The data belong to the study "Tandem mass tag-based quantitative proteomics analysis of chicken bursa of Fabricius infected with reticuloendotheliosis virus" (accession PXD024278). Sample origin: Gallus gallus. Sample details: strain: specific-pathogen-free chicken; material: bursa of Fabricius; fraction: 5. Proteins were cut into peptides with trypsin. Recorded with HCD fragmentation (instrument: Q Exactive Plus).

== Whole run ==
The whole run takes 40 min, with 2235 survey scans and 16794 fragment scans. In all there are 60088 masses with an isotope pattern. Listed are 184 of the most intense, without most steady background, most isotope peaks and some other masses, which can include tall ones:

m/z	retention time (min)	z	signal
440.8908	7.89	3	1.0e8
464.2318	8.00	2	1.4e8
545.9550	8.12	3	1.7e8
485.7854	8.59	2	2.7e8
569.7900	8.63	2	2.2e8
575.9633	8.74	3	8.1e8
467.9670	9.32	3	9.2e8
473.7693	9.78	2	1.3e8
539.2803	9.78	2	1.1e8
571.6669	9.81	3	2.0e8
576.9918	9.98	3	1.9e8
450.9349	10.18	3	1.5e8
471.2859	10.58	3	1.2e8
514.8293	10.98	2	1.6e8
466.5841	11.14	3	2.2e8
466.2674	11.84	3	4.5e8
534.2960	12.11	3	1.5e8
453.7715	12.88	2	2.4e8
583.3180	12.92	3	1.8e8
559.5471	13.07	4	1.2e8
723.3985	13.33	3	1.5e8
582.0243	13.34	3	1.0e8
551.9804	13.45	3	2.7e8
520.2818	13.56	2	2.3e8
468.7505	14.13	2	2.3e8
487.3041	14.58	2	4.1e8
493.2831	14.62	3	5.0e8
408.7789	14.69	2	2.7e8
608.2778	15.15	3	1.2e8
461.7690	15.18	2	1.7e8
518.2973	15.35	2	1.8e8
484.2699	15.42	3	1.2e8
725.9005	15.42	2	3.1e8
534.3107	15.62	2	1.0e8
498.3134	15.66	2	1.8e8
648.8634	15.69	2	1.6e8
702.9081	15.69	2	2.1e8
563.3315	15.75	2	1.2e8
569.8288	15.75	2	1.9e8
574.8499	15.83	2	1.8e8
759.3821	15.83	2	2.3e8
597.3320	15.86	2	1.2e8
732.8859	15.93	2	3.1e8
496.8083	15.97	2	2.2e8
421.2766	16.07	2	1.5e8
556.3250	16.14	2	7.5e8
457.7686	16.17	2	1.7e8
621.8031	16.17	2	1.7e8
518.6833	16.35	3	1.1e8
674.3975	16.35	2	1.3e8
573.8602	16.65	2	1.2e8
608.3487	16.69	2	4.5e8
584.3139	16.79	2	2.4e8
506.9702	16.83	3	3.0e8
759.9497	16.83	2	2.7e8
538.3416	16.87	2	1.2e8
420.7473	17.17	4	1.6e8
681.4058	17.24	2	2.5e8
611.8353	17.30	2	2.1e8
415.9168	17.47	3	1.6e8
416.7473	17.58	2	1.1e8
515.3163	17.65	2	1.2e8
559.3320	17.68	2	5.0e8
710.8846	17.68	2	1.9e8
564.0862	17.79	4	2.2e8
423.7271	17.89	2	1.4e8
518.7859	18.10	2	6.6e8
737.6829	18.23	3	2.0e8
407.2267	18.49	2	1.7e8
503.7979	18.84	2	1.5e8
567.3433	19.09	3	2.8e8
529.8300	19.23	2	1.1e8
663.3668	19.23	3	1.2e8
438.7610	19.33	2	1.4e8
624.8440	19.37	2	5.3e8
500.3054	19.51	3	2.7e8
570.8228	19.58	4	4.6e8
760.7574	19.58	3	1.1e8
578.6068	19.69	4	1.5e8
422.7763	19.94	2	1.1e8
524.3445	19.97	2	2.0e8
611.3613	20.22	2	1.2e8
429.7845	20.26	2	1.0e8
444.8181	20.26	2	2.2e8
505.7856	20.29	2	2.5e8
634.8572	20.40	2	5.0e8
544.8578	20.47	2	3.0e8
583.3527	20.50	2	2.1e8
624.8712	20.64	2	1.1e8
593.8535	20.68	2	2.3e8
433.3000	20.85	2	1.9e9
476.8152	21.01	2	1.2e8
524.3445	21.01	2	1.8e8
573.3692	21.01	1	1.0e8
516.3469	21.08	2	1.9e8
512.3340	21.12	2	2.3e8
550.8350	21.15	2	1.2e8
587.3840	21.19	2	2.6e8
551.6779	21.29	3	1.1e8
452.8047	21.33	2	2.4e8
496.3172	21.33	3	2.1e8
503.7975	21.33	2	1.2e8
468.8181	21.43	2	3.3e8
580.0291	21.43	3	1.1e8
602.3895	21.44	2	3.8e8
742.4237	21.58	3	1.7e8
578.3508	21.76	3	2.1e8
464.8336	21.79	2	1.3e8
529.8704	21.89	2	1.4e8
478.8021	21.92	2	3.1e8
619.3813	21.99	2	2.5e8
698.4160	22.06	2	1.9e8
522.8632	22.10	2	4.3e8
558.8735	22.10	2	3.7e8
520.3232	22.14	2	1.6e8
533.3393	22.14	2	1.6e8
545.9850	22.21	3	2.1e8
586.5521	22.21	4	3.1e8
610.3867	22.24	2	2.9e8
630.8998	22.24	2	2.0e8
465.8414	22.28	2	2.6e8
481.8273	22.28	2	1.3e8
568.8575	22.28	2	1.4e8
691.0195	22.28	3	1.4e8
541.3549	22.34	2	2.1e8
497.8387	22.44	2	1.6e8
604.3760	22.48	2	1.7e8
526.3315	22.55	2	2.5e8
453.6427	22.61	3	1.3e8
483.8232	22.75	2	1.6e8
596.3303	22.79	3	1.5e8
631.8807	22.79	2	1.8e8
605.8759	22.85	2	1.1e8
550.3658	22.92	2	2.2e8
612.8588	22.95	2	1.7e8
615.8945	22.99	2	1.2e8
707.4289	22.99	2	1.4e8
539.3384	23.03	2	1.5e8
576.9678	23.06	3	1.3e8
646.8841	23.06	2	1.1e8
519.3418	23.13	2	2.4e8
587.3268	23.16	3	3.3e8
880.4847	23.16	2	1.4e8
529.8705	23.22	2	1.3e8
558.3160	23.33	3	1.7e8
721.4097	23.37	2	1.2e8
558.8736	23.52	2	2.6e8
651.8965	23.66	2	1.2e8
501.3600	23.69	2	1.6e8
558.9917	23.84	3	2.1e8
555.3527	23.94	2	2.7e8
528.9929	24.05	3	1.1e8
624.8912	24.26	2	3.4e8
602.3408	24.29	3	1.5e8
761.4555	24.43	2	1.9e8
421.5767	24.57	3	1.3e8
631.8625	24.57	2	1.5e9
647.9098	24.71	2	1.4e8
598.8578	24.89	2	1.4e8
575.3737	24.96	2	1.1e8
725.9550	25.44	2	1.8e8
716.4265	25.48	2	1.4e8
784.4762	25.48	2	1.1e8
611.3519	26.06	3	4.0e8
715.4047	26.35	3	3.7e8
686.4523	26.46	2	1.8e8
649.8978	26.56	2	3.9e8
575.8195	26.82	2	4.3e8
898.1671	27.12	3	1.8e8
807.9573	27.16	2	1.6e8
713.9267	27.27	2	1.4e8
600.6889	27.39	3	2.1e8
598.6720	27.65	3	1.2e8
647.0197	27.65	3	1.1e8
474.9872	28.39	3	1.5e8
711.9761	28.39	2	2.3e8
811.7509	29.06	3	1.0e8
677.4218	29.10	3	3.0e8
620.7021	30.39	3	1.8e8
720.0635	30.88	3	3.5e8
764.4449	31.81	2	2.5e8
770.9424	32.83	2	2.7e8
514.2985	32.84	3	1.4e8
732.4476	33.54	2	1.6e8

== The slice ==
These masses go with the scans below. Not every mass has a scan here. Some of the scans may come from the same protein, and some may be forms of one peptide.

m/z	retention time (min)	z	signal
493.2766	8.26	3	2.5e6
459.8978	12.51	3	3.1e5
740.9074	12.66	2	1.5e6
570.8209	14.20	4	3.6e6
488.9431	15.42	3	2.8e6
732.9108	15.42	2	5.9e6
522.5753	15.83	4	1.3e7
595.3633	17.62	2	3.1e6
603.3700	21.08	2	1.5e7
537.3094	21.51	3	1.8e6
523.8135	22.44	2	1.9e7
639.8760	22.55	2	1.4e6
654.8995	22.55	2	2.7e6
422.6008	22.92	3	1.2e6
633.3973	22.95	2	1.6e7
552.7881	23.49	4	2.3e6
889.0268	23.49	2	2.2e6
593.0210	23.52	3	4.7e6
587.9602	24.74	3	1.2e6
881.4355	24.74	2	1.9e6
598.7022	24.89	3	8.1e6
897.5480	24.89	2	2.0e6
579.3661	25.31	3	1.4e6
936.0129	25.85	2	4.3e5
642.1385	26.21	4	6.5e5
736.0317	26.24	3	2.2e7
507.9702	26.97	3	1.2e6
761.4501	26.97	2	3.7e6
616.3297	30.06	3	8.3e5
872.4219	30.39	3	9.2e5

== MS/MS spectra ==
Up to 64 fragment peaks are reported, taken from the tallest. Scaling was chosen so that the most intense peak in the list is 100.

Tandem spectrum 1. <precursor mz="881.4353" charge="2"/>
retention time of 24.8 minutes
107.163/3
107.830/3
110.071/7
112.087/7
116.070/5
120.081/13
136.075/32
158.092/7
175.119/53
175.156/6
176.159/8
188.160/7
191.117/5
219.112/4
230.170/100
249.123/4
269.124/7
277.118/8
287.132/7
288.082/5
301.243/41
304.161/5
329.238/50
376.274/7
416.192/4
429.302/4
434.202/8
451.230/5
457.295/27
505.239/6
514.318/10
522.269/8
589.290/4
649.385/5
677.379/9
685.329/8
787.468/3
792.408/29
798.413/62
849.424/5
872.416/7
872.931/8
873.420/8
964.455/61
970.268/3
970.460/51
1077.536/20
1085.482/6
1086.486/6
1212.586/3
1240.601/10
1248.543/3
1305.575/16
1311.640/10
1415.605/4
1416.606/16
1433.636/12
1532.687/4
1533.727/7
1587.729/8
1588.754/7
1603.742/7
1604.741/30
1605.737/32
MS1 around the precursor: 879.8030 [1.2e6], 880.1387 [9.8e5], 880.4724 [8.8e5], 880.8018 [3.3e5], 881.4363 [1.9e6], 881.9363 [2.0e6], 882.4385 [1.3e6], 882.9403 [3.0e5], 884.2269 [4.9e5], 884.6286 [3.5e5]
Call: [TMT6plex]-VQGYDGDIYAFER
ID confidence: 0.99
Identified fragments: 230.170 = whole tag; 798.413 = y6; 964.455 = b7; 175.119 = y1; 970.460 = y8; 329.238 = b1; 301.243 = a1; 136.075 = Imm-Y; 792.408 = b5; 457.295 = b2; 1077.536 = b8; 1416.606 = y12-NH3; 1305.575 = y11; 120.081 = Imm-F; 1433.636 = y12; 1240.601 = b9; 1311.640 = b10; 514.318 = b3; 677.379 = b4; 685.329 = y5; 434.202 = y3-NH3; 277.118 = int. FE; 522.269 = y4; 158.092 = y1-NH3; 112.087 = Imm-R-NH3; 287.132 = y2-NH3; 1086.486 = y9 isotope; 505.239 = y4-NH3; 1085.482 = y9; 649.385 = a4; 288.082 = int. DGD; 849.424 = b6; 451.230 = y3; 304.161 = y2; 191.117 = int. AF-CO; 219.112 = int. AF; 249.123 = int. FE-CO; 429.302 = a2; 1415.605 = y12-H2O; 1248.543 = y10

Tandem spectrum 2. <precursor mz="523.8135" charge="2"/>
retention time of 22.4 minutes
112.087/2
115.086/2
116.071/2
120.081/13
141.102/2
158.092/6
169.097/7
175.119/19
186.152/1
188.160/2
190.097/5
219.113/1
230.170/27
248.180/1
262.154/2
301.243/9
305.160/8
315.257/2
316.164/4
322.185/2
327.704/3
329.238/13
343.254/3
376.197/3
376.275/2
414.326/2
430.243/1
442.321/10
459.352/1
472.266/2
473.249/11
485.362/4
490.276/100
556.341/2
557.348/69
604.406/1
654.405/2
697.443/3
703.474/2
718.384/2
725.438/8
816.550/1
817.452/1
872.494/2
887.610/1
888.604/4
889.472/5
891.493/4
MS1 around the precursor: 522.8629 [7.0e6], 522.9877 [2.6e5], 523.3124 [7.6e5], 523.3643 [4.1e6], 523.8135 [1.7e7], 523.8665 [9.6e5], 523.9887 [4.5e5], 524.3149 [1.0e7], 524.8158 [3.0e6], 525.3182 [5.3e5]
Call: [TMT6plex]-VLDPAFR
ID confidence: 0.99
Identified fragments: 490.276 = y4; 557.348 = b3; 230.170 = whole tag; 175.119 = y1; 120.081 = Imm-F; 329.238 = b1; 473.249 = y4-NH3; 442.321 = b2; 301.243 = a1; 725.438 = b5; 305.160 = y2-NH3; 169.097 = int. PA; 158.092 = y1-NH3; 316.164 = int. PAF; 697.443 = a5; 376.197 = y3-NH3; 472.266 = y4-H2O; 112.087 = Imm-R-NH3; 414.326 = a2; 322.185 = y2; 141.102 = int. PA-CO; 718.384 = y6; 654.405 = b4; 219.113 = int. AF

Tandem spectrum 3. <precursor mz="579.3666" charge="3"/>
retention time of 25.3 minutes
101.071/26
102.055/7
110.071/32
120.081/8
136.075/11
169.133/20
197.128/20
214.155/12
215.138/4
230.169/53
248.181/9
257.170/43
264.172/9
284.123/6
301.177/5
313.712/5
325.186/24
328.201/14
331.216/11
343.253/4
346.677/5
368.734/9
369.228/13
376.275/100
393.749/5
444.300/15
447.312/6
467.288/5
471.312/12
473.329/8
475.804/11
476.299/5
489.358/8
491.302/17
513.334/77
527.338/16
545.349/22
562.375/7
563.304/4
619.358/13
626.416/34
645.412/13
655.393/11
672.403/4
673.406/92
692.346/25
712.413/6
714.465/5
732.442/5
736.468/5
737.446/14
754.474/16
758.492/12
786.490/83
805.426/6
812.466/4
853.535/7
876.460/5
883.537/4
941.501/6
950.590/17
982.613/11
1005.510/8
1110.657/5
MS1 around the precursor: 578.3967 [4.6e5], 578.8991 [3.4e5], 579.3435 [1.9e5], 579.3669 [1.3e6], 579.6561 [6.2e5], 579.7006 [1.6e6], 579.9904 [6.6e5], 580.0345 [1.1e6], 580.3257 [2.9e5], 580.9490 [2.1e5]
Call: [TMT6plex]-TITQLPVQLHK[TMT6plex]
ID confidence: 0.99
Identified fragments: 376.275 = y1; 673.406 = b4; 786.490 = b5; 513.334 = y2; 230.169 = whole tag; 257.170 = y2++; 626.416 = y3; 110.071 = Imm-H; 101.071 = Imm-Q; 325.186 = int. PVQ; 545.349 = b3; 169.133 = int. PV-CO; 197.128 = int. PV; 950.590 = y6; 527.338 = b3-H2O; 754.474 = y4; 444.300 = b2; 737.446 = y4-NH3; 369.228 = y4-NH3++; 645.412 = a4; 758.492 = a5; 655.393 = b4-H2O; 982.613 = b7; 331.216 = b1; 475.804 = y6++; 853.535 = y5; 313.712 = y3++; 736.468 = y4-H2O; 467.288 = y6-NH3++; 1110.657 = b8; 672.403 = b10-NH3++; 215.138 = int. IT; 883.537 = b6

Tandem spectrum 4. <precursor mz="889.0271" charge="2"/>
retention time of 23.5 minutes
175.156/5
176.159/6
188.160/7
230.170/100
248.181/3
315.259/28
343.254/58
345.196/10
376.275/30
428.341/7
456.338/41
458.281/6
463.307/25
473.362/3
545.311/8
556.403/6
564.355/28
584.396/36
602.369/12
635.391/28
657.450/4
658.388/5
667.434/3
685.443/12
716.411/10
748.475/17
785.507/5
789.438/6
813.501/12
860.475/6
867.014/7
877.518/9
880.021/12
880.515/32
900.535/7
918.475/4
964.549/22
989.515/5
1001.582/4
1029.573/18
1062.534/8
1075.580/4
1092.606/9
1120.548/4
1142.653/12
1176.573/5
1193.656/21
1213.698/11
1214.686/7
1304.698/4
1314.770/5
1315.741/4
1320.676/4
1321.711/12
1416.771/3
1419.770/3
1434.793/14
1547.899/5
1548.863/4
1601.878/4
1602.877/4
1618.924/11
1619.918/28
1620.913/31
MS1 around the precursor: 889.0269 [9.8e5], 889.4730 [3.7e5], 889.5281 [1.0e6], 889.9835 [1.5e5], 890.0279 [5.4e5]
Call: [TMT6plex]-LLQTQSELATSK[TMT6plex]
ID confidence: 0.99
Identified fragments: 230.170 = whole tag; 343.254 = b1; 456.338 = b2; 584.396 = b3; 880.515 = precursor-NH3++; 376.275 = y1; 315.259 = a1; 635.391 = y4; 564.355 = y3; 463.307 = y2; 964.549 = y7; 1193.656 = y9; 1029.573 = b7; 748.475 = y5; 1434.793 = y11; 685.443 = b4; 813.501 = b5; 1142.653 = b8; 880.021 = precursor-H2O++; 1321.711 = y10; 1213.698 = b9; 1092.606 = y8; 877.518 = y6; 428.341 = a2; 900.535 = b6; 556.403 = a3; 785.507 = a5; 1001.582 = a7; 657.450 = a4; 1075.580 = y8-NH3; 1304.698 = y10-NH3; 667.434 = b4-H2O

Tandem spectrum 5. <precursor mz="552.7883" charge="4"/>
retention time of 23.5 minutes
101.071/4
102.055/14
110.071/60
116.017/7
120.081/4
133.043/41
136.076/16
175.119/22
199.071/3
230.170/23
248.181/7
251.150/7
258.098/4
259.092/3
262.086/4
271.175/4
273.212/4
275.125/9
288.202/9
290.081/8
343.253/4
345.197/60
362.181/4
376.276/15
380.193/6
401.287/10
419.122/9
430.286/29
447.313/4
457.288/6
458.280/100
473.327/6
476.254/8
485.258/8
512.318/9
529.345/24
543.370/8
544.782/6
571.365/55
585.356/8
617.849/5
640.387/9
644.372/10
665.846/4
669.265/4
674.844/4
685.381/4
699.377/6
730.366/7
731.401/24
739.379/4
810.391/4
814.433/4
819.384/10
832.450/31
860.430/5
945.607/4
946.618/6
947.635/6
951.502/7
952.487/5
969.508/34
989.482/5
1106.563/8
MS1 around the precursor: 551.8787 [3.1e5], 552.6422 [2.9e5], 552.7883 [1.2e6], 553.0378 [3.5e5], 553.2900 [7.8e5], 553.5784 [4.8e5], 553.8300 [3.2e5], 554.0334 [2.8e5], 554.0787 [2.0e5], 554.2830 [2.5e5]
Call: [TMT6plex]-DLLC[Carbamidomethyl]EELHHTSDQLIR
ID confidence: 0.99
Identified fragments: 458.280 = b2; 110.071 = Imm-H; 345.197 = b1; 571.365 = b3; 133.043 = Imm-C(cam); 969.508 = y8; 832.450 = y7; 430.286 = a2; 731.401 = b4; 529.345 = y4; 230.170 = whole tag; 175.119 = y1; 102.055 = Imm-E; 819.384 = y13++; 644.372 = y5; 401.287 = y3; 419.122 = int. C[Carbamidomethyl]EE; 512.318 = y4-NH3; 275.125 = int. HH; 288.202 = y2; 290.081 = int. C[Carbamidomethyl]E; 476.254 = y8-H2O++; 1106.563 = y9; 543.370 = a3; 485.258 = y8++; 951.502 = y8-H2O; 251.150 = int. LH; 730.366 = b10-H2O++; 380.193 = int. ELH; 544.782 = y9-H2O++; 989.482 = b6; 952.487 = y8-NH3; 860.430 = b5; 362.181 = int. ELH-H2O; 262.086 = int. C[Carbamidomethyl]E-CO; 665.846 = y11-H2O++; 271.175 = y2-NH3; 814.433 = y7-H2O; 101.071 = Imm-Q; 259.092 = int. EE

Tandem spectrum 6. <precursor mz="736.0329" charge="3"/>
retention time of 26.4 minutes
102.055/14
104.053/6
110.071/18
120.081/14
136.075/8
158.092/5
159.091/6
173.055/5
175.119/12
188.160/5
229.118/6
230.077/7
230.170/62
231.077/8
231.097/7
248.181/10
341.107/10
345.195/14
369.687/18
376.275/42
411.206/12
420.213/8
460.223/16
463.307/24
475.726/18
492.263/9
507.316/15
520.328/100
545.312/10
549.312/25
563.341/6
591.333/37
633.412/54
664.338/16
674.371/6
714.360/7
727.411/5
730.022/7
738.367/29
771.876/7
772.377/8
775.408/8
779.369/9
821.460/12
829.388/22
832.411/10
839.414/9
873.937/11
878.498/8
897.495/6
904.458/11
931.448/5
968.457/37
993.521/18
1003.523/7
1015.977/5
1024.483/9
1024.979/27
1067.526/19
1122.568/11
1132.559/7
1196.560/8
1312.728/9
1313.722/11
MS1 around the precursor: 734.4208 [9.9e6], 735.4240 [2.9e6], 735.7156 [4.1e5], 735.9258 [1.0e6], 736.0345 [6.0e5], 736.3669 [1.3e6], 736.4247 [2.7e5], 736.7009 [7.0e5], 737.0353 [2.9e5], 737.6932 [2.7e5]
Call: [TMT6plex]-DDFGSGFK[TMT6plex]DDDFLGGR
ID confidence: 0.90
Identified fragments: 230.170 = whole tag; 549.312 = y5; 829.388 = b11++; 460.223 = b2; 664.338 = y6; 345.195 = b1; 120.081 = Imm-F; 175.119 = y1; 873.937 = y14++; 779.369 = y7; 772.377 = b10++ isotope; 714.360 = b9++; 730.022 = precursor-H2O+++; 771.876 = b10++; 931.448 = y15++; 158.092 = y1-NH3

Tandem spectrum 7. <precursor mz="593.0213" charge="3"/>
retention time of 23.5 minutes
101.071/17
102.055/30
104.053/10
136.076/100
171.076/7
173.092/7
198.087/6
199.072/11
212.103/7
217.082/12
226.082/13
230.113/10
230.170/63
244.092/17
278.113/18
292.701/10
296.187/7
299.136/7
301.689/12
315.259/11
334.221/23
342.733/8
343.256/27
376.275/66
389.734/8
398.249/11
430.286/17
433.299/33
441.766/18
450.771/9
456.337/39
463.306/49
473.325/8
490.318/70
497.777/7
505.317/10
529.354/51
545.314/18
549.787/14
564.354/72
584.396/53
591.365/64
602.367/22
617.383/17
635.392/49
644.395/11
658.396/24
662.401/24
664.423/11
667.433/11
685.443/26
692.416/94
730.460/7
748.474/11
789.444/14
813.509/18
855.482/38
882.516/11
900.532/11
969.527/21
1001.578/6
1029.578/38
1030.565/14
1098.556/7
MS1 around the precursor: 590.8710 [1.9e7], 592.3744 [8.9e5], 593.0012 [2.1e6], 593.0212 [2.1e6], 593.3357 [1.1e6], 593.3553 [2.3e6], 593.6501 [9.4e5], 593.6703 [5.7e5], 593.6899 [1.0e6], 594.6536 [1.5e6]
The same neutral mass as scan 4, in a different charge state and at about the same time. The peaks in common include that scan's b5, b6, b7, y1, y2, y3, y4 and y5.
Call: [TMT6plex]-LLQTQSELATSK[TMT6plex]
ID confidence: 0.99
Identified fragments: 564.354 = y3; 376.275 = y1; 230.170 = whole tag; 584.396 = b3; 635.392 = y4; 463.306 = y2; 456.337 = b2; 1029.578 = b7; 102.055 = Imm-E; 343.256 = b1; 685.443 = b4; 813.509 = b5; 617.383 = y4-H2O; 101.071 = Imm-Q; 900.532 = b6; 667.433 = b4-H2O; 315.259 = a1; 748.474 = y5; 882.516 = b6-H2O; 730.460 = y5-H2O; 1001.578 = a7

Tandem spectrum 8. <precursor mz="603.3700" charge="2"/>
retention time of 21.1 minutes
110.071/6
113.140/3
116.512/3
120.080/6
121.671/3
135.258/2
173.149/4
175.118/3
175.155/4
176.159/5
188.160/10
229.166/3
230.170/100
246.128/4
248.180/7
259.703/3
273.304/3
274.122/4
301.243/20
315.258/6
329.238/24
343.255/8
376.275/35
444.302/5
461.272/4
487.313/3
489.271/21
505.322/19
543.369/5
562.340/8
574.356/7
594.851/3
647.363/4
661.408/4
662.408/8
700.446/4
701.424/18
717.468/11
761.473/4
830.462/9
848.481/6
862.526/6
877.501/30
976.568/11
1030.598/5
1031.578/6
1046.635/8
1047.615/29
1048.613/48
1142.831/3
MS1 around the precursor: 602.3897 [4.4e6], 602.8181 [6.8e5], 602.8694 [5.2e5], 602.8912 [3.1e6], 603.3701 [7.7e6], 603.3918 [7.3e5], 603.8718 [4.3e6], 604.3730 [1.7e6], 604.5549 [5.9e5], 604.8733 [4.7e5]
Call: none found

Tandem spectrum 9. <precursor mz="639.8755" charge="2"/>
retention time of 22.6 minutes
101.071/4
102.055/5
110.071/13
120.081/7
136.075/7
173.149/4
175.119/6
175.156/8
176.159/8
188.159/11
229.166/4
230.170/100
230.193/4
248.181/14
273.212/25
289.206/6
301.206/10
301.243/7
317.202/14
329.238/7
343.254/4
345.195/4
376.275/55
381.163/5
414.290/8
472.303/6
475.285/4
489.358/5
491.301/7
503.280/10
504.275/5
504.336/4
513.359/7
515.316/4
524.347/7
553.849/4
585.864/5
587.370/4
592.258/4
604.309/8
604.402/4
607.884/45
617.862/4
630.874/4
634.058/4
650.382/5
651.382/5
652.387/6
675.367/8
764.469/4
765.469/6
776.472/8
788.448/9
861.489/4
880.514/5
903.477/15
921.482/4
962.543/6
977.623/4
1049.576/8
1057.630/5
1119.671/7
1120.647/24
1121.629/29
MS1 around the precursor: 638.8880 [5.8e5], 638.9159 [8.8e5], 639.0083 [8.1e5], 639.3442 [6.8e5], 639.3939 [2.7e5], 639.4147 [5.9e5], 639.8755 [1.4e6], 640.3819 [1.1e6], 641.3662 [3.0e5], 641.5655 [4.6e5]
Call: [TMT6plex]-SWTALDK[TMT6plex]
ID confidence: 0.65
Competing matches: other (confidence 0.35)
Identified fragments: 230.170 = whole tag; 376.275 = y1; 903.477 = b6; 317.202 = b1; 503.280 = b2; 788.448 = b5; 675.367 = b4; 776.472 = y5; 491.301 = y2; 289.206 = a1; 962.543 = y6; 630.874 = precursor-H2O++; 475.285 = a2

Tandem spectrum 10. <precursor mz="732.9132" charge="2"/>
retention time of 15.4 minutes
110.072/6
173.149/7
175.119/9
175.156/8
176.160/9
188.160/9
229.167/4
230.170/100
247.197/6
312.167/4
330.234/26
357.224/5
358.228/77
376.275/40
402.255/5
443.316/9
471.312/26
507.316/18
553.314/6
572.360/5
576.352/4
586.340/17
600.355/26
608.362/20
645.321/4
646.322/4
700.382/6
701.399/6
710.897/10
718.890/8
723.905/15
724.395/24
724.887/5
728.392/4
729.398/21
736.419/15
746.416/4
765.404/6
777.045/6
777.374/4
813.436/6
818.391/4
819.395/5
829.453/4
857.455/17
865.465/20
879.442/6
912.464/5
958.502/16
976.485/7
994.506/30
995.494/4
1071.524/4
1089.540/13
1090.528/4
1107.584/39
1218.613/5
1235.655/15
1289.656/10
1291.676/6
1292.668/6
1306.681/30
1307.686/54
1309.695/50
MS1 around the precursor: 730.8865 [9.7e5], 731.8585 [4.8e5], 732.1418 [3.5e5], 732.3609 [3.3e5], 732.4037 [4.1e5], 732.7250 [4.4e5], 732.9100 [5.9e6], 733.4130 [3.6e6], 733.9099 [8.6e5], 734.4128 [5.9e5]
Call: [TMT6plex]-QIEEQTMK[TMT6plex]
ID confidence: 0.99
Identified fragments: 230.170 = whole tag; 358.228 = b1; 376.275 = y1; 1107.584 = y7; 994.506 = y6; 471.312 = b2; 600.355 = b3; 330.234 = a1; 724.395 = precursor-NH3++; 729.398 = b4; 608.362 = y3; 865.465 = y5; 507.316 = y2; 857.455 = b5; 958.502 = b6; 723.905 = precursor-H2O++; 736.419 = y4; 1089.540 = b7; 443.316 = a2; 701.399 = a4; 572.360 = a3; 1071.524 = b7-H2O

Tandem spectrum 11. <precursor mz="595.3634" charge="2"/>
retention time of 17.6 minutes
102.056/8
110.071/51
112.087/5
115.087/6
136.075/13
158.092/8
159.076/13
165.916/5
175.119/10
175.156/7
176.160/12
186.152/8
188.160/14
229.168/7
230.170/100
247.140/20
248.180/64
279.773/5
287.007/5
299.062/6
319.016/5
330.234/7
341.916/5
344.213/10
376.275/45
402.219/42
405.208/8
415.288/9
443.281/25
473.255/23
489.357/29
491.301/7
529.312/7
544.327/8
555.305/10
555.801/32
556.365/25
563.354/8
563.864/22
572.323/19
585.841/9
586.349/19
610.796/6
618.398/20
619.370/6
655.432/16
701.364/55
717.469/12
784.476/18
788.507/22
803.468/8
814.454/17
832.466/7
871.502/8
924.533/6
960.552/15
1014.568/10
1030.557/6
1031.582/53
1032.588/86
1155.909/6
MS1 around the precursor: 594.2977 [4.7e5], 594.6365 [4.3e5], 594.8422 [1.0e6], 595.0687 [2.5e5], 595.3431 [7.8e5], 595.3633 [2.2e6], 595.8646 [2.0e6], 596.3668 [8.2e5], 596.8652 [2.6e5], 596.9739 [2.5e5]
Call: [TMT6plex]-GDAVELK[TMT6plex]
ID confidence: 0.99
Identified fragments: 230.170 = whole tag; 701.364 = b5; 376.275 = y1; 402.219 = b2; 489.357 = y2; 473.255 = b3; 788.507 = y5; 618.398 = y3; 572.323 = b4; 814.454 = b6; 717.469 = y4; 544.327 = a4; 102.056 = Imm-E

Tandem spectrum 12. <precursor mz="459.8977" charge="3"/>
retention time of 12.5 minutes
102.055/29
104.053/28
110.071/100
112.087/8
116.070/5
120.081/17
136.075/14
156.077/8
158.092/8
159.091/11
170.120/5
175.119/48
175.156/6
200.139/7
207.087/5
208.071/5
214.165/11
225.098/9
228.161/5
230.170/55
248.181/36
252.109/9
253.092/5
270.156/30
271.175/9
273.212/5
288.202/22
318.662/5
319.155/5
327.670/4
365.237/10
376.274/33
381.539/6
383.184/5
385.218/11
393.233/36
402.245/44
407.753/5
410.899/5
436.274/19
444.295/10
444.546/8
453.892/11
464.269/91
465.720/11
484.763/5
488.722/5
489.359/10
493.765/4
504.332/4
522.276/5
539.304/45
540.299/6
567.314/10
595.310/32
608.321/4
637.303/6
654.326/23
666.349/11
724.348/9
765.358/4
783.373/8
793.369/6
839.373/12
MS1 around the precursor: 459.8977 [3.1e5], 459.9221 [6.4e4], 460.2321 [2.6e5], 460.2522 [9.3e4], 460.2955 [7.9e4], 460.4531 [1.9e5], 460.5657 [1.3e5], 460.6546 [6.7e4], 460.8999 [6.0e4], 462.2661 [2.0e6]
Call: [TMT6plex]-YAMEN[Deamidated]HNLR
ID confidence: 0.99
Identified fragments: 110.071 = Imm-H; 464.269 = b2; 230.170 = whole tag; 175.119 = y1; 539.304 = y4; 402.245 = y3; 393.233 = b1; 595.310 = b3; 270.156 = y4++; 102.055 = Imm-E; 104.053 = Imm-M; 654.326 = y5; 288.202 = y2; 436.274 = a2; 136.075 = Imm-Y; 839.373 = b5; 453.892 = precursor-H2O+++; 385.218 = y3-NH3; 365.237 = a1; 567.314 = a3; 252.109 = int. HN; 724.348 = b4; 225.098 = int. N[Deamidated]H-CO; 271.175 = y2-NH3; 158.092 = y1-NH3; 783.373 = y6; 112.087 = Imm-R-NH3; 637.303 = y5-NH3; 522.276 = y4-NH3; 488.722 = b6++; 253.092 = int. N[Deamidated]H; 319.155 = y5-NH3++; 383.184 = y6-H2O++; 765.358 = y6-H2O; 327.670 = y5++

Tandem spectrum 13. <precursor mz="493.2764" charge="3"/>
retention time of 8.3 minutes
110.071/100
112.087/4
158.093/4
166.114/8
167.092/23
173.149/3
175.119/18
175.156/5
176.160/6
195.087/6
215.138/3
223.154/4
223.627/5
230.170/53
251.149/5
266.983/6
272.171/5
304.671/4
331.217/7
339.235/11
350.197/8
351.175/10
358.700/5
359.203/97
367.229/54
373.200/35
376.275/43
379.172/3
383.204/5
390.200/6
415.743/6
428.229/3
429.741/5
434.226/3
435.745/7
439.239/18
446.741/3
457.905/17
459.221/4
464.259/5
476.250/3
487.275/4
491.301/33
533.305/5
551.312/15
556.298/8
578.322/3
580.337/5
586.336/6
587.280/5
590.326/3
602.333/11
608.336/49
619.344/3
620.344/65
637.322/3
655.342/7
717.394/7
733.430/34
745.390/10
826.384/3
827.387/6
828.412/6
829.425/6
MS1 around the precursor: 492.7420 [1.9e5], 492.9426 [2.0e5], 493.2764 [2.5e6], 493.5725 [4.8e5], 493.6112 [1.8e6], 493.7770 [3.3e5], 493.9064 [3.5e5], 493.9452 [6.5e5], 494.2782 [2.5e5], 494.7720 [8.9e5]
Call: [TMT6plex]-HPSGHLEDK[TMT6plex]
ID confidence: 0.99
Identified fragments: 110.071 = Imm-H; 620.344 = y3; 367.229 = b1; 230.170 = whole tag; 608.336 = b4; 376.275 = y1; 373.200 = b5++; 733.430 = y4; 491.301 = y2; 167.092 = int. GH-CO; 551.312 = b3; 339.235 = a1; 602.333 = y3-H2O; 745.390 = b5; 556.298 = y8++; 717.394 = a5; 435.745 = y5++; 195.087 = int. GH; 429.741 = b6++; 464.259 = y6++; 580.337 = a4; 533.305 = b3-H2O; 358.700 = y4-NH3++; 251.149 = int. HL; 223.154 = int. HL-CO; 304.671 = b4++; 487.275 = precursor-H2O+++; 590.326 = b4-H2O; 379.172 = int. PSGH

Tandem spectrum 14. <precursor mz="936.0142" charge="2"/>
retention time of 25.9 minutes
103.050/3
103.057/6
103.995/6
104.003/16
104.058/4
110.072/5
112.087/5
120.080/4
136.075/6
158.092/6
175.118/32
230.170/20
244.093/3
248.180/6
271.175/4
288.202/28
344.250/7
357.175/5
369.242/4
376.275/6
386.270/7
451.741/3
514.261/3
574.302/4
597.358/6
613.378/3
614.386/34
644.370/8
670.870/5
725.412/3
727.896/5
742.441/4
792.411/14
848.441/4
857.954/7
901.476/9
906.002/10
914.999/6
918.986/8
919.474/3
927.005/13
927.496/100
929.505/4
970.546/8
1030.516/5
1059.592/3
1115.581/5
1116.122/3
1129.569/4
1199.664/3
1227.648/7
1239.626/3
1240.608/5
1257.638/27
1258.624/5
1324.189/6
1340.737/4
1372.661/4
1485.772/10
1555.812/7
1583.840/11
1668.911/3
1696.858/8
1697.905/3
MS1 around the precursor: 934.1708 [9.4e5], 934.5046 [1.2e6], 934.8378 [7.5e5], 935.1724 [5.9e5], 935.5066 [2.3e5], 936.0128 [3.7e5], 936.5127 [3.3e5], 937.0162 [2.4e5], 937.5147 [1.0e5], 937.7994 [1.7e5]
Call: [TMT6plex]-RLDQVEQELNELR
ID confidence: 0.99
Identified fragments: 927.496 = precursor-NH3++; 614.386 = b3; 175.118 = y1; 288.202 = y2; 1257.638 = y10; 230.170 = whole tag; 792.411 = b11++; 927.005 = precursor-H2O++; 1583.840 = b11; 1485.772 = y12; 901.476 = y7; 644.370 = y5; 970.546 = b6; 386.270 = b1; 1227.648 = b8; 158.092 = y1-NH3; 597.358 = b3-NH3; 727.896 = b10++; 112.087 = Imm-R-NH3; 670.870 = b9++; 1240.608 = y10-NH3; 1030.516 = y8; 357.175 = int. LDQ; 742.441 = b4; 271.175 = y2-NH3; 1372.661 = y11; 1340.737 = b9; 1129.569 = y9; 725.412 = b4-NH3; 1239.626 = y10-H2O; 244.093 = int. DQ; 514.261 = y4-NH3

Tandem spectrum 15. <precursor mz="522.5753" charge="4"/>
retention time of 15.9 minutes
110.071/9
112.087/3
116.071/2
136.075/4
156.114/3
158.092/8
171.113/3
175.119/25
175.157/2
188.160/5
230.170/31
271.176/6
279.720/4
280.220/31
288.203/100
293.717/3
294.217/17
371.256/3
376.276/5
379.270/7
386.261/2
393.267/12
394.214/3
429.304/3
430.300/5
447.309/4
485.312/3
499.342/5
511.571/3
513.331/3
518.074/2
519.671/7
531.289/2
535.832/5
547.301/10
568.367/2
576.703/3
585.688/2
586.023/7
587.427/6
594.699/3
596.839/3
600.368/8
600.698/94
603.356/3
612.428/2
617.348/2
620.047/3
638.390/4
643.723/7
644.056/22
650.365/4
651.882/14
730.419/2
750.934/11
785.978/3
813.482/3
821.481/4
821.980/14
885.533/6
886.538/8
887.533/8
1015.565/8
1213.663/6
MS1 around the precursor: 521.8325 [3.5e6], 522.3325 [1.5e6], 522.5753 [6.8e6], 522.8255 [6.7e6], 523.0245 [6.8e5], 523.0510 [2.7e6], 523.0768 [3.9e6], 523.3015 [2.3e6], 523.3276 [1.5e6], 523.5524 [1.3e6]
Call: none found

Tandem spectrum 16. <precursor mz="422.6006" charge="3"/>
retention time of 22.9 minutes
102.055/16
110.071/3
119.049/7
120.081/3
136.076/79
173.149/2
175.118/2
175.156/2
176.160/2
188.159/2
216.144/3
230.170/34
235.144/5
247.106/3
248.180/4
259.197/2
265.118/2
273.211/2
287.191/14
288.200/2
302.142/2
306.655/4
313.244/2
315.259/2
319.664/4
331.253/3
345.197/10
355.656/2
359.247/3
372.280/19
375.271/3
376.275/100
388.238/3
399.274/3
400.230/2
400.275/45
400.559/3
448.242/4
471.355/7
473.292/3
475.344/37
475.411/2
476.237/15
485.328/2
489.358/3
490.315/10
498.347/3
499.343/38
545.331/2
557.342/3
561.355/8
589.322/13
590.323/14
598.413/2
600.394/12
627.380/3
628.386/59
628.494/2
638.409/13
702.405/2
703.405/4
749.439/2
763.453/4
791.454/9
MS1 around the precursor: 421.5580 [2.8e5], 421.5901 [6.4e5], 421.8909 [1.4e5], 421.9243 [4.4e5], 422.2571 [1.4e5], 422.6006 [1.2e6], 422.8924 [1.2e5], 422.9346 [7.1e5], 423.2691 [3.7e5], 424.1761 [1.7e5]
Call: [TMT6plex]-GIVEYVK[TMT6plex]
ID confidence: 0.99
Identified fragments: 376.275 = y1; 136.076 = Imm-Y; 628.386 = b4; 400.275 = b2; 499.343 = b3; 475.344 = y2; 230.170 = whole tag; 372.280 = a2; 102.055 = Imm-E; 287.191 = b1; 638.409 = y3; 600.394 = a4; 791.454 = b5; 763.453 = a5; 359.247 = y1-NH3; 259.197 = a1; 749.439 = y4-H2O

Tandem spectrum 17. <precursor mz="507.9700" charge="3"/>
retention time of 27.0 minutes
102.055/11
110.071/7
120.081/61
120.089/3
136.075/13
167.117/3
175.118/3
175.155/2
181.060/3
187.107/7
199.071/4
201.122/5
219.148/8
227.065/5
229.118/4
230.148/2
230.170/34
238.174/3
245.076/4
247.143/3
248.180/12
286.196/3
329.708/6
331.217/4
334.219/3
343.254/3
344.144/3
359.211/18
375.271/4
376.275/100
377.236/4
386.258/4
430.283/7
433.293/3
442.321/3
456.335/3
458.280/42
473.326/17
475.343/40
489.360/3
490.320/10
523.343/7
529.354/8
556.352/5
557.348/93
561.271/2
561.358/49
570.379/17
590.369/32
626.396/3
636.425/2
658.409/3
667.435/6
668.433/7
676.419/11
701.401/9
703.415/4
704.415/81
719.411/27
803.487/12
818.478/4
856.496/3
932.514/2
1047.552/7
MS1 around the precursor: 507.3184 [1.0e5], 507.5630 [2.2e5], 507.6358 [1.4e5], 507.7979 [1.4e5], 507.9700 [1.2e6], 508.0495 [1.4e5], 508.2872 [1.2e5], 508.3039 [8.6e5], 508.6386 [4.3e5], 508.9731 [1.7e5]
Call: [TMT6plex]-EVVFVEDVK[TMT6plex]
ID confidence: 0.99
Identified fragments: 376.275 = y1; 557.348 = b3; 704.415 = b4; 120.081 = Imm-F; 458.280 = b2; 475.343 = y2; 230.170 = whole tag; 590.369 = y3; 719.411 = y4; 359.211 = b1; 803.487 = b5; 102.055 = Imm-E; 676.419 = a4; 701.401 = y4-H2O; 529.354 = a3; 219.148 = int. VF-CO; 1047.552 = b7; 430.283 = a2; 201.122 = int. VE-CO; 227.065 = int. ED-H2O; 331.217 = a1; 229.118 = int. VE; 818.478 = y5; 245.076 = int. ED; 247.143 = int. VF; 238.174 = y2++; 344.144 = int. VED
Apparently also in the isolation window: [TMT6plex]-FLAPPPPPPK[TMT6plex], 3+, precursor 506.99. Ions: 473.326 = y2; 490.320 = b2; 561.358 = b3; 570.379 = y3; 658.409 = b4; 667.435 = y4

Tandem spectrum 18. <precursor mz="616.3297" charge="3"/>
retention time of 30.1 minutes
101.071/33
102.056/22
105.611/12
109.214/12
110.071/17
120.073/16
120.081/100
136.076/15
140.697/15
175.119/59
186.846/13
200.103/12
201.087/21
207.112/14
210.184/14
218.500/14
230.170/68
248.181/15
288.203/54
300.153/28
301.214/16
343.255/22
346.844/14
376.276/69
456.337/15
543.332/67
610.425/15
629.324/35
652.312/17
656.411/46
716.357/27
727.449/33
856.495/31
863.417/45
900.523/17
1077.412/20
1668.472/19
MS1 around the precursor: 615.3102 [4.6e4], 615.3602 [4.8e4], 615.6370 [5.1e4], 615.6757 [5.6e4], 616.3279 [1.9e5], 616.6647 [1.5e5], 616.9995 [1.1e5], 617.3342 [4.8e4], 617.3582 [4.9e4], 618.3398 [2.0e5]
Call: [TMT6plex]-ALELAEQFSPEDIR
ID confidence: 0.98
Identified fragments: 120.081 = Imm-F; 230.170 = whole tag; 543.332 = b3; 175.119 = y1; 288.203 = y2; 656.411 = b4; 863.417 = y7; 629.324 = y5; 727.449 = b5; 101.071 = Imm-Q; 856.495 = b6; 716.357 = y6; 102.056 = Imm-E; 201.087 = int. AE

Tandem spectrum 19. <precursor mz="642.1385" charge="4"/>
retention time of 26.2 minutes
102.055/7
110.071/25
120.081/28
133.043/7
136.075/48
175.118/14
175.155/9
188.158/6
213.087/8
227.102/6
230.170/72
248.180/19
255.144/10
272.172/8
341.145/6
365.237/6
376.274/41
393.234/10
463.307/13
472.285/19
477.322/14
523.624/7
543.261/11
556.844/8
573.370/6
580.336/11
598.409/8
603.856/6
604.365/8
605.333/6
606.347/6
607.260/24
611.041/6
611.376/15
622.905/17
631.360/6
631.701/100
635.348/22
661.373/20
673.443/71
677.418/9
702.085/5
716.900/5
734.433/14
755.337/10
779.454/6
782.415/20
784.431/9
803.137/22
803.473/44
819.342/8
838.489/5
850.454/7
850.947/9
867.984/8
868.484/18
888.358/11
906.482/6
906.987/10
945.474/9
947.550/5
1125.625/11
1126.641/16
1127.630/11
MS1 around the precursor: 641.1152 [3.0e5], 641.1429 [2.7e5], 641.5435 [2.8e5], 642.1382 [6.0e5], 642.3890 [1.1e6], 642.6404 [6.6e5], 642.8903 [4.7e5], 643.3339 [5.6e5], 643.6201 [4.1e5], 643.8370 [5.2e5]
Call: [TMT6plex]-YLLDK[TMT6plex]DDVK[TMT6plex]DPLSK[TMT6plex]
ID confidence: 0.95
Identified fragments: 631.701 = b10+++; 230.170 = whole tag; 673.443 = y4; 136.075 = Imm-Y; 376.274 = y1; 661.373 = b7++; 622.905 = y7++; 611.376 = y10+++; 734.433 = b4; 463.307 = y2; 393.234 = b1; 603.856 = b6++; 365.237 = a1; 573.370 = y6++

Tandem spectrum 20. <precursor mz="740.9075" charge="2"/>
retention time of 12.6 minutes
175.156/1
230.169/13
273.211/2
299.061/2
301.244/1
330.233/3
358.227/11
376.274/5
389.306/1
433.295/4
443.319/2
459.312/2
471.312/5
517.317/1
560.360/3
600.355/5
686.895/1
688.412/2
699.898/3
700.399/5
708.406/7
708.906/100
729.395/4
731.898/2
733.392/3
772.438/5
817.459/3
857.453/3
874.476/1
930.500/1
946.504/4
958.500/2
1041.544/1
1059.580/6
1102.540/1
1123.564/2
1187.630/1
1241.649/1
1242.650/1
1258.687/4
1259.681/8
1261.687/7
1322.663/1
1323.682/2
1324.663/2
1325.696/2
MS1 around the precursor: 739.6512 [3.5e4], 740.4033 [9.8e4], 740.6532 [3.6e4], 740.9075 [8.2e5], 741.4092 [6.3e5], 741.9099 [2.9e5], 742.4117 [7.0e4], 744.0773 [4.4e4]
Compared with scan 10, this peptide measures about 15.99 Da heavier. Shared peaks include scan 10's b1, b2, b3, b4, b5, b6 and y1.
Call: [TMT6plex]-QIEEQTM[Oxidation]K[TMT6plex]
ID confidence: 0.99
Identified fragments: 708.906 = precursor-CH4SO++; 230.169 = whole tag; 358.227 = b1; 1059.580 = y7-CH4SO; 376.274 = y1; 600.355 = b3; 471.312 = b2; 729.395 = b4; 946.504 = y6-CH4SO; 817.459 = y5-CH4SO; 330.233 = a1; 857.453 = b5; 560.360 = y3-CH4SO; 459.312 = y2-CH4SO; 958.500 = b6; 688.412 = y4-CH4SO; 731.898 = precursor-H2O++; 443.319 = a2; 1041.544 = b7-CH4SO; 930.500 = a6

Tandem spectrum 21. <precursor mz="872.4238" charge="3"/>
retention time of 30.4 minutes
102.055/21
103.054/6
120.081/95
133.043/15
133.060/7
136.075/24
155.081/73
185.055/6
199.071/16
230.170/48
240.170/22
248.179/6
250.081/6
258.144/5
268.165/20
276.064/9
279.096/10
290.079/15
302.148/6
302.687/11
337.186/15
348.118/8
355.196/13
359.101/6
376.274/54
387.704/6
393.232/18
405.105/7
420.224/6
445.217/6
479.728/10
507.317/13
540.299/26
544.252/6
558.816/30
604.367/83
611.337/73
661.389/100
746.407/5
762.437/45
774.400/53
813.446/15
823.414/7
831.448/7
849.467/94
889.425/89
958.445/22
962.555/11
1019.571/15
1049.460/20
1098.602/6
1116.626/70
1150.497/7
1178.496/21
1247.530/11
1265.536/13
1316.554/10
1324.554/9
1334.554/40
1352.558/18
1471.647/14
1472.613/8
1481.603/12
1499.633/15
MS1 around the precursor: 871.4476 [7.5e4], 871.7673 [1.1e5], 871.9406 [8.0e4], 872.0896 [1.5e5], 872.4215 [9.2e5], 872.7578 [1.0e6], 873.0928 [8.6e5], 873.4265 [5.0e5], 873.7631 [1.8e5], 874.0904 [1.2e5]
Call: [TMT6plex]-YFAYDC[Carbamidomethyl]ESSFPGISTGPMK[TMT6plex]
ID confidence: 0.99
Identified fragments: 661.389 = y4; 120.081 = Imm-F; 849.467 = y6; 889.425 = b5; 604.367 = y3; 611.337 = b3; 155.081 = int. PG; 1116.626 = y9; 376.274 = y1; 774.400 = b4; 230.170 = whole tag; 762.437 = y5; 1334.554 = b9-H2O; 558.816 = y9++; 540.299 = b2; 136.075 = Imm-Y; 102.055 = Imm-E; 1178.496 = b7; 268.165 = int. PGI; 1049.460 = b6; 393.232 = b1; 1352.558 = b9; 1019.571 = y8; 133.043 = Imm-C(cam); 290.079 = int. C[Carbamidomethyl]E; 1499.633 = b10; 507.317 = y2; 1265.536 = b8; 355.196 = int. PGIS; 962.555 = y7; 1247.530 = b8-H2O; 302.687 = y3++; 279.096 = int. YD; 276.064 = int. DC[Carbamidomethyl]; 405.105 = int. DC[Carbamidomethyl]E; 1150.497 = a7; 302.148 = int. FPG; 746.407 = a4; 258.144 = int. GIS

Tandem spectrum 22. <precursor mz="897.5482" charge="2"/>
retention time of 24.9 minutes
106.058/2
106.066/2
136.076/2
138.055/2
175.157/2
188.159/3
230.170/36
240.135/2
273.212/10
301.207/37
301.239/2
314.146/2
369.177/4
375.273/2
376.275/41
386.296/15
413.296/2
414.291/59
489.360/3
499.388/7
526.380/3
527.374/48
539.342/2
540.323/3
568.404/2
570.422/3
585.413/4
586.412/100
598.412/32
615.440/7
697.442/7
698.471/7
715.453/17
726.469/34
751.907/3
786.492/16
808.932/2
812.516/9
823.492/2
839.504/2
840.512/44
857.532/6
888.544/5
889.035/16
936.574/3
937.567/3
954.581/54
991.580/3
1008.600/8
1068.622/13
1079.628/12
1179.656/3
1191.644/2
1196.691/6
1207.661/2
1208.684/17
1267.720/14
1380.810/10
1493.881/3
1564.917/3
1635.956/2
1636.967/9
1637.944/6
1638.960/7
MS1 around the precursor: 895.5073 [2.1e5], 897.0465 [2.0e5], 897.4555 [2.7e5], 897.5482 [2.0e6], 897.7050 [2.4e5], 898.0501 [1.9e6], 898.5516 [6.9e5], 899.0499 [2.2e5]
Call: [TMT6plex]-AIIAQNPAAEPLK[TMT6plex]
ID confidence: 0.99
Identified fragments: 586.412 = y3; 414.291 = b2; 954.581 = y7; 527.374 = b3; 840.512 = b6; 376.275 = y1; 301.207 = b1; 230.170 = whole tag; 726.469 = b5; 598.412 = b4; 715.453 = y4; 1208.684 = b10; 786.492 = y5; 889.035 = precursor-NH3++; 386.296 = a2; 1267.720 = y10; 1068.622 = y8; 1079.628 = b9; 1380.810 = y11; 273.212 = a1; 812.516 = a6; 1008.600 = b8; 698.471 = a5; 697.442 = y4-H2O; 1196.691 = y9; 857.532 = y6; 888.544 = precursor-H2O++; 369.177 = int. PAAE; 937.567 = b7; 489.360 = y2; 991.580 = b8-NH3; 936.574 = y7-H2O; 1493.881 = y12; 1179.656 = y9-NH3; 1191.644 = b10-NH3; 240.135 = int. PAA; 823.492 = b6-NH3; 314.146 = int. AQN; 568.404 = y3-H2O

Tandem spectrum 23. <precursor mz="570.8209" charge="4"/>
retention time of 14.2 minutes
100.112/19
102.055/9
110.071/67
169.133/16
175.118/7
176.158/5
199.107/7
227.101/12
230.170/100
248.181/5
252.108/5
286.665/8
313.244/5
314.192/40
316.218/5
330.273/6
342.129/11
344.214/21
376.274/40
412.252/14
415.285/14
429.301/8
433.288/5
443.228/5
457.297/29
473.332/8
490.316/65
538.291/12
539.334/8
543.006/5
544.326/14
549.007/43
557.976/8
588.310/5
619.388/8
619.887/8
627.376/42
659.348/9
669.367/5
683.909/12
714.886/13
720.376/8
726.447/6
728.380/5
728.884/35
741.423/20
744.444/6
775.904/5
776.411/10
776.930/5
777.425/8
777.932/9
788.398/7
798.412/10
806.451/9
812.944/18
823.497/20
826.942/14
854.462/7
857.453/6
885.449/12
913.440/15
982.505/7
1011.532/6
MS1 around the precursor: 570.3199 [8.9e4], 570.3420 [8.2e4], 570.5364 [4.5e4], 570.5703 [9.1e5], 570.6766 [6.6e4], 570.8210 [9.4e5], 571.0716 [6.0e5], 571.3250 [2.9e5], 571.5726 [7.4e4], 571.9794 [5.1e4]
Call: [TMT6plex]-NLDPEDEGK[TMT6plex]PVHNK[TMT6plex] isolated at M+1
ID confidence: 0.99
Identified fragments: 230.170 = whole tag; 110.071 = Imm-H; 490.316 = y2; 627.376 = y3; 314.192 = y3++; 376.274 = y1; 728.884 = b9++; 457.297 = b2; 344.214 = b1; 823.497 = y5; 741.423 = y9++; 913.440 = b6; 544.326 = a3; 412.252 = y5++; 415.285 = int. GK[TMT6plex]; 826.942 = b11++; 683.909 = y8++; 885.449 = a6; 227.101 = int. PE; 342.129 = int. DPE; 798.412 = b5; 777.932 = b10++ isotope; 102.055 = Imm-E; 429.301 = a2; 619.887 = y7++ isotope; 720.376 = b9-NH3++; 777.425 = b10++; 619.388 = y7++; 854.462 = y11++; 199.107 = int. PE-CO; 726.447 = y4; 316.218 = a1; 669.367 = b4; 252.108 = int. HN

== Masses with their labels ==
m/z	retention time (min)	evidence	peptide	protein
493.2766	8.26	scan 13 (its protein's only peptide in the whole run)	[TMT6plex]-HPSGHLEDK[TMT6plex]	AASS (rests on one peptide)
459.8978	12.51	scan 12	[TMT6plex]-YAMEN[Deamidated]HNLR	KIF15
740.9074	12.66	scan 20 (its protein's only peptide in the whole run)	[TMT6plex]-QIEEQTM[Oxidation]K[TMT6plex]	RDX (rests on one peptide)
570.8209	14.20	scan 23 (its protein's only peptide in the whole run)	[TMT6plex]-NLDPEDEGK[TMT6plex]PVHNK[TMT6plex] isolated at M+1	FBXO5 (rests on one peptide)
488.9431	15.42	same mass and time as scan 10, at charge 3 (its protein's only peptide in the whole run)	[TMT6plex]-QIEEQTMK[TMT6plex]	RDX (rests on one peptide)
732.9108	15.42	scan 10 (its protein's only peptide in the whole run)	[TMT6plex]-QIEEQTMK[TMT6plex]	RDX (rests on one peptide)
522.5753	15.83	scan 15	not assigned	-
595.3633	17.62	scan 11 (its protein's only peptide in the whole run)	[TMT6plex]-GDAVELK[TMT6plex]	HPS6 (rests on one peptide)
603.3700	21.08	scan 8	not assigned	-
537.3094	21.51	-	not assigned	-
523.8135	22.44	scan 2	[TMT6plex]-VLDPAFR	LAMB1
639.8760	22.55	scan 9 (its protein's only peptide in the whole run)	[TMT6plex]-SWTALDK[TMT6plex] (uncertain)	FBXO5, if the peptide is right (rests on one peptide)
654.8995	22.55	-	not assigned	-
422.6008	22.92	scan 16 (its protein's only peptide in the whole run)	[TMT6plex]-GIVEYVK[TMT6plex]	ATP5H (rests on one peptide)
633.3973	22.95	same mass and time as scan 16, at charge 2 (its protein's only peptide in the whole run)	[TMT6plex]-GIVEYVK[TMT6plex]	ATP5H (rests on one peptide)
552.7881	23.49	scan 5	[TMT6plex]-DLLC[Carbamidomethyl]EELHHTSDQLIR	KIF15
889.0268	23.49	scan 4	[TMT6plex]-LLQTQSELATSK[TMT6plex]	KIF15
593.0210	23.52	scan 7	[TMT6plex]-LLQTQSELATSK[TMT6plex]	KIF15
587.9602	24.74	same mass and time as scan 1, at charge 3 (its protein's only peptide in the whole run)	[TMT6plex]-VQGYDGDIYAFER	CDH5 (rests on one peptide)
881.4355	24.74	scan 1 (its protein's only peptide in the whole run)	[TMT6plex]-VQGYDGDIYAFER	CDH5 (rests on one peptide)
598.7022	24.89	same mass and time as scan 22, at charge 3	[TMT6plex]-AIIAQNPAAEPLK[TMT6plex]	LAMB1
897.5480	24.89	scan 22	[TMT6plex]-AIIAQNPAAEPLK[TMT6plex]	LAMB1
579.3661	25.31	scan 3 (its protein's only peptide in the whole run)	[TMT6plex]-TITQLPVQLHK[TMT6plex]	CDCP1 (rests on one peptide)
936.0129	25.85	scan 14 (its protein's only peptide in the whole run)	[TMT6plex]-RLDQVEQELNELR	SMC3 (rests on one peptide)
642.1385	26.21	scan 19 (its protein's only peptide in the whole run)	[TMT6plex]-YLLDK[TMT6plex]DDVK[TMT6plex]DPLSK[TMT6plex]	NCOA3 (rests on one peptide)
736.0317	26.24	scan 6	[TMT6plex]-DDFGSGFK[TMT6plex]DDDFLGGR	EIF4H
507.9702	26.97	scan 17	[TMT6plex]-EVVFVEDVK[TMT6plex]	UBR5
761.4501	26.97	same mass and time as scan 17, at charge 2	[TMT6plex]-EVVFVEDVK[TMT6plex]	UBR5
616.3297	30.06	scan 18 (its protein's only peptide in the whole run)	[TMT6plex]-ALELAEQFSPEDIR	TBRG4 (rests on one peptide)
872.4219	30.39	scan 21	[TMT6plex]-YFAYDC[Carbamidomethyl]ESSFPGISTGPMK[TMT6plex]	LAMB1

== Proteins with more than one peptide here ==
- Scans 2, 21 and 22: 3 peptides of Laminin subunit beta-1 (LAMB1, A0A8V0Y380). These scans cover residues 163-181, 207-213 and 1231-1243 of its 1785 residues.
- Scans 4, 5, 7 and 12: 3 peptides of Kinesin family member 15 (KIF15, A0A8V0Z5V9). These scans cover residues 521-529, 596-607 and 1068-1083 of its 1406 residues.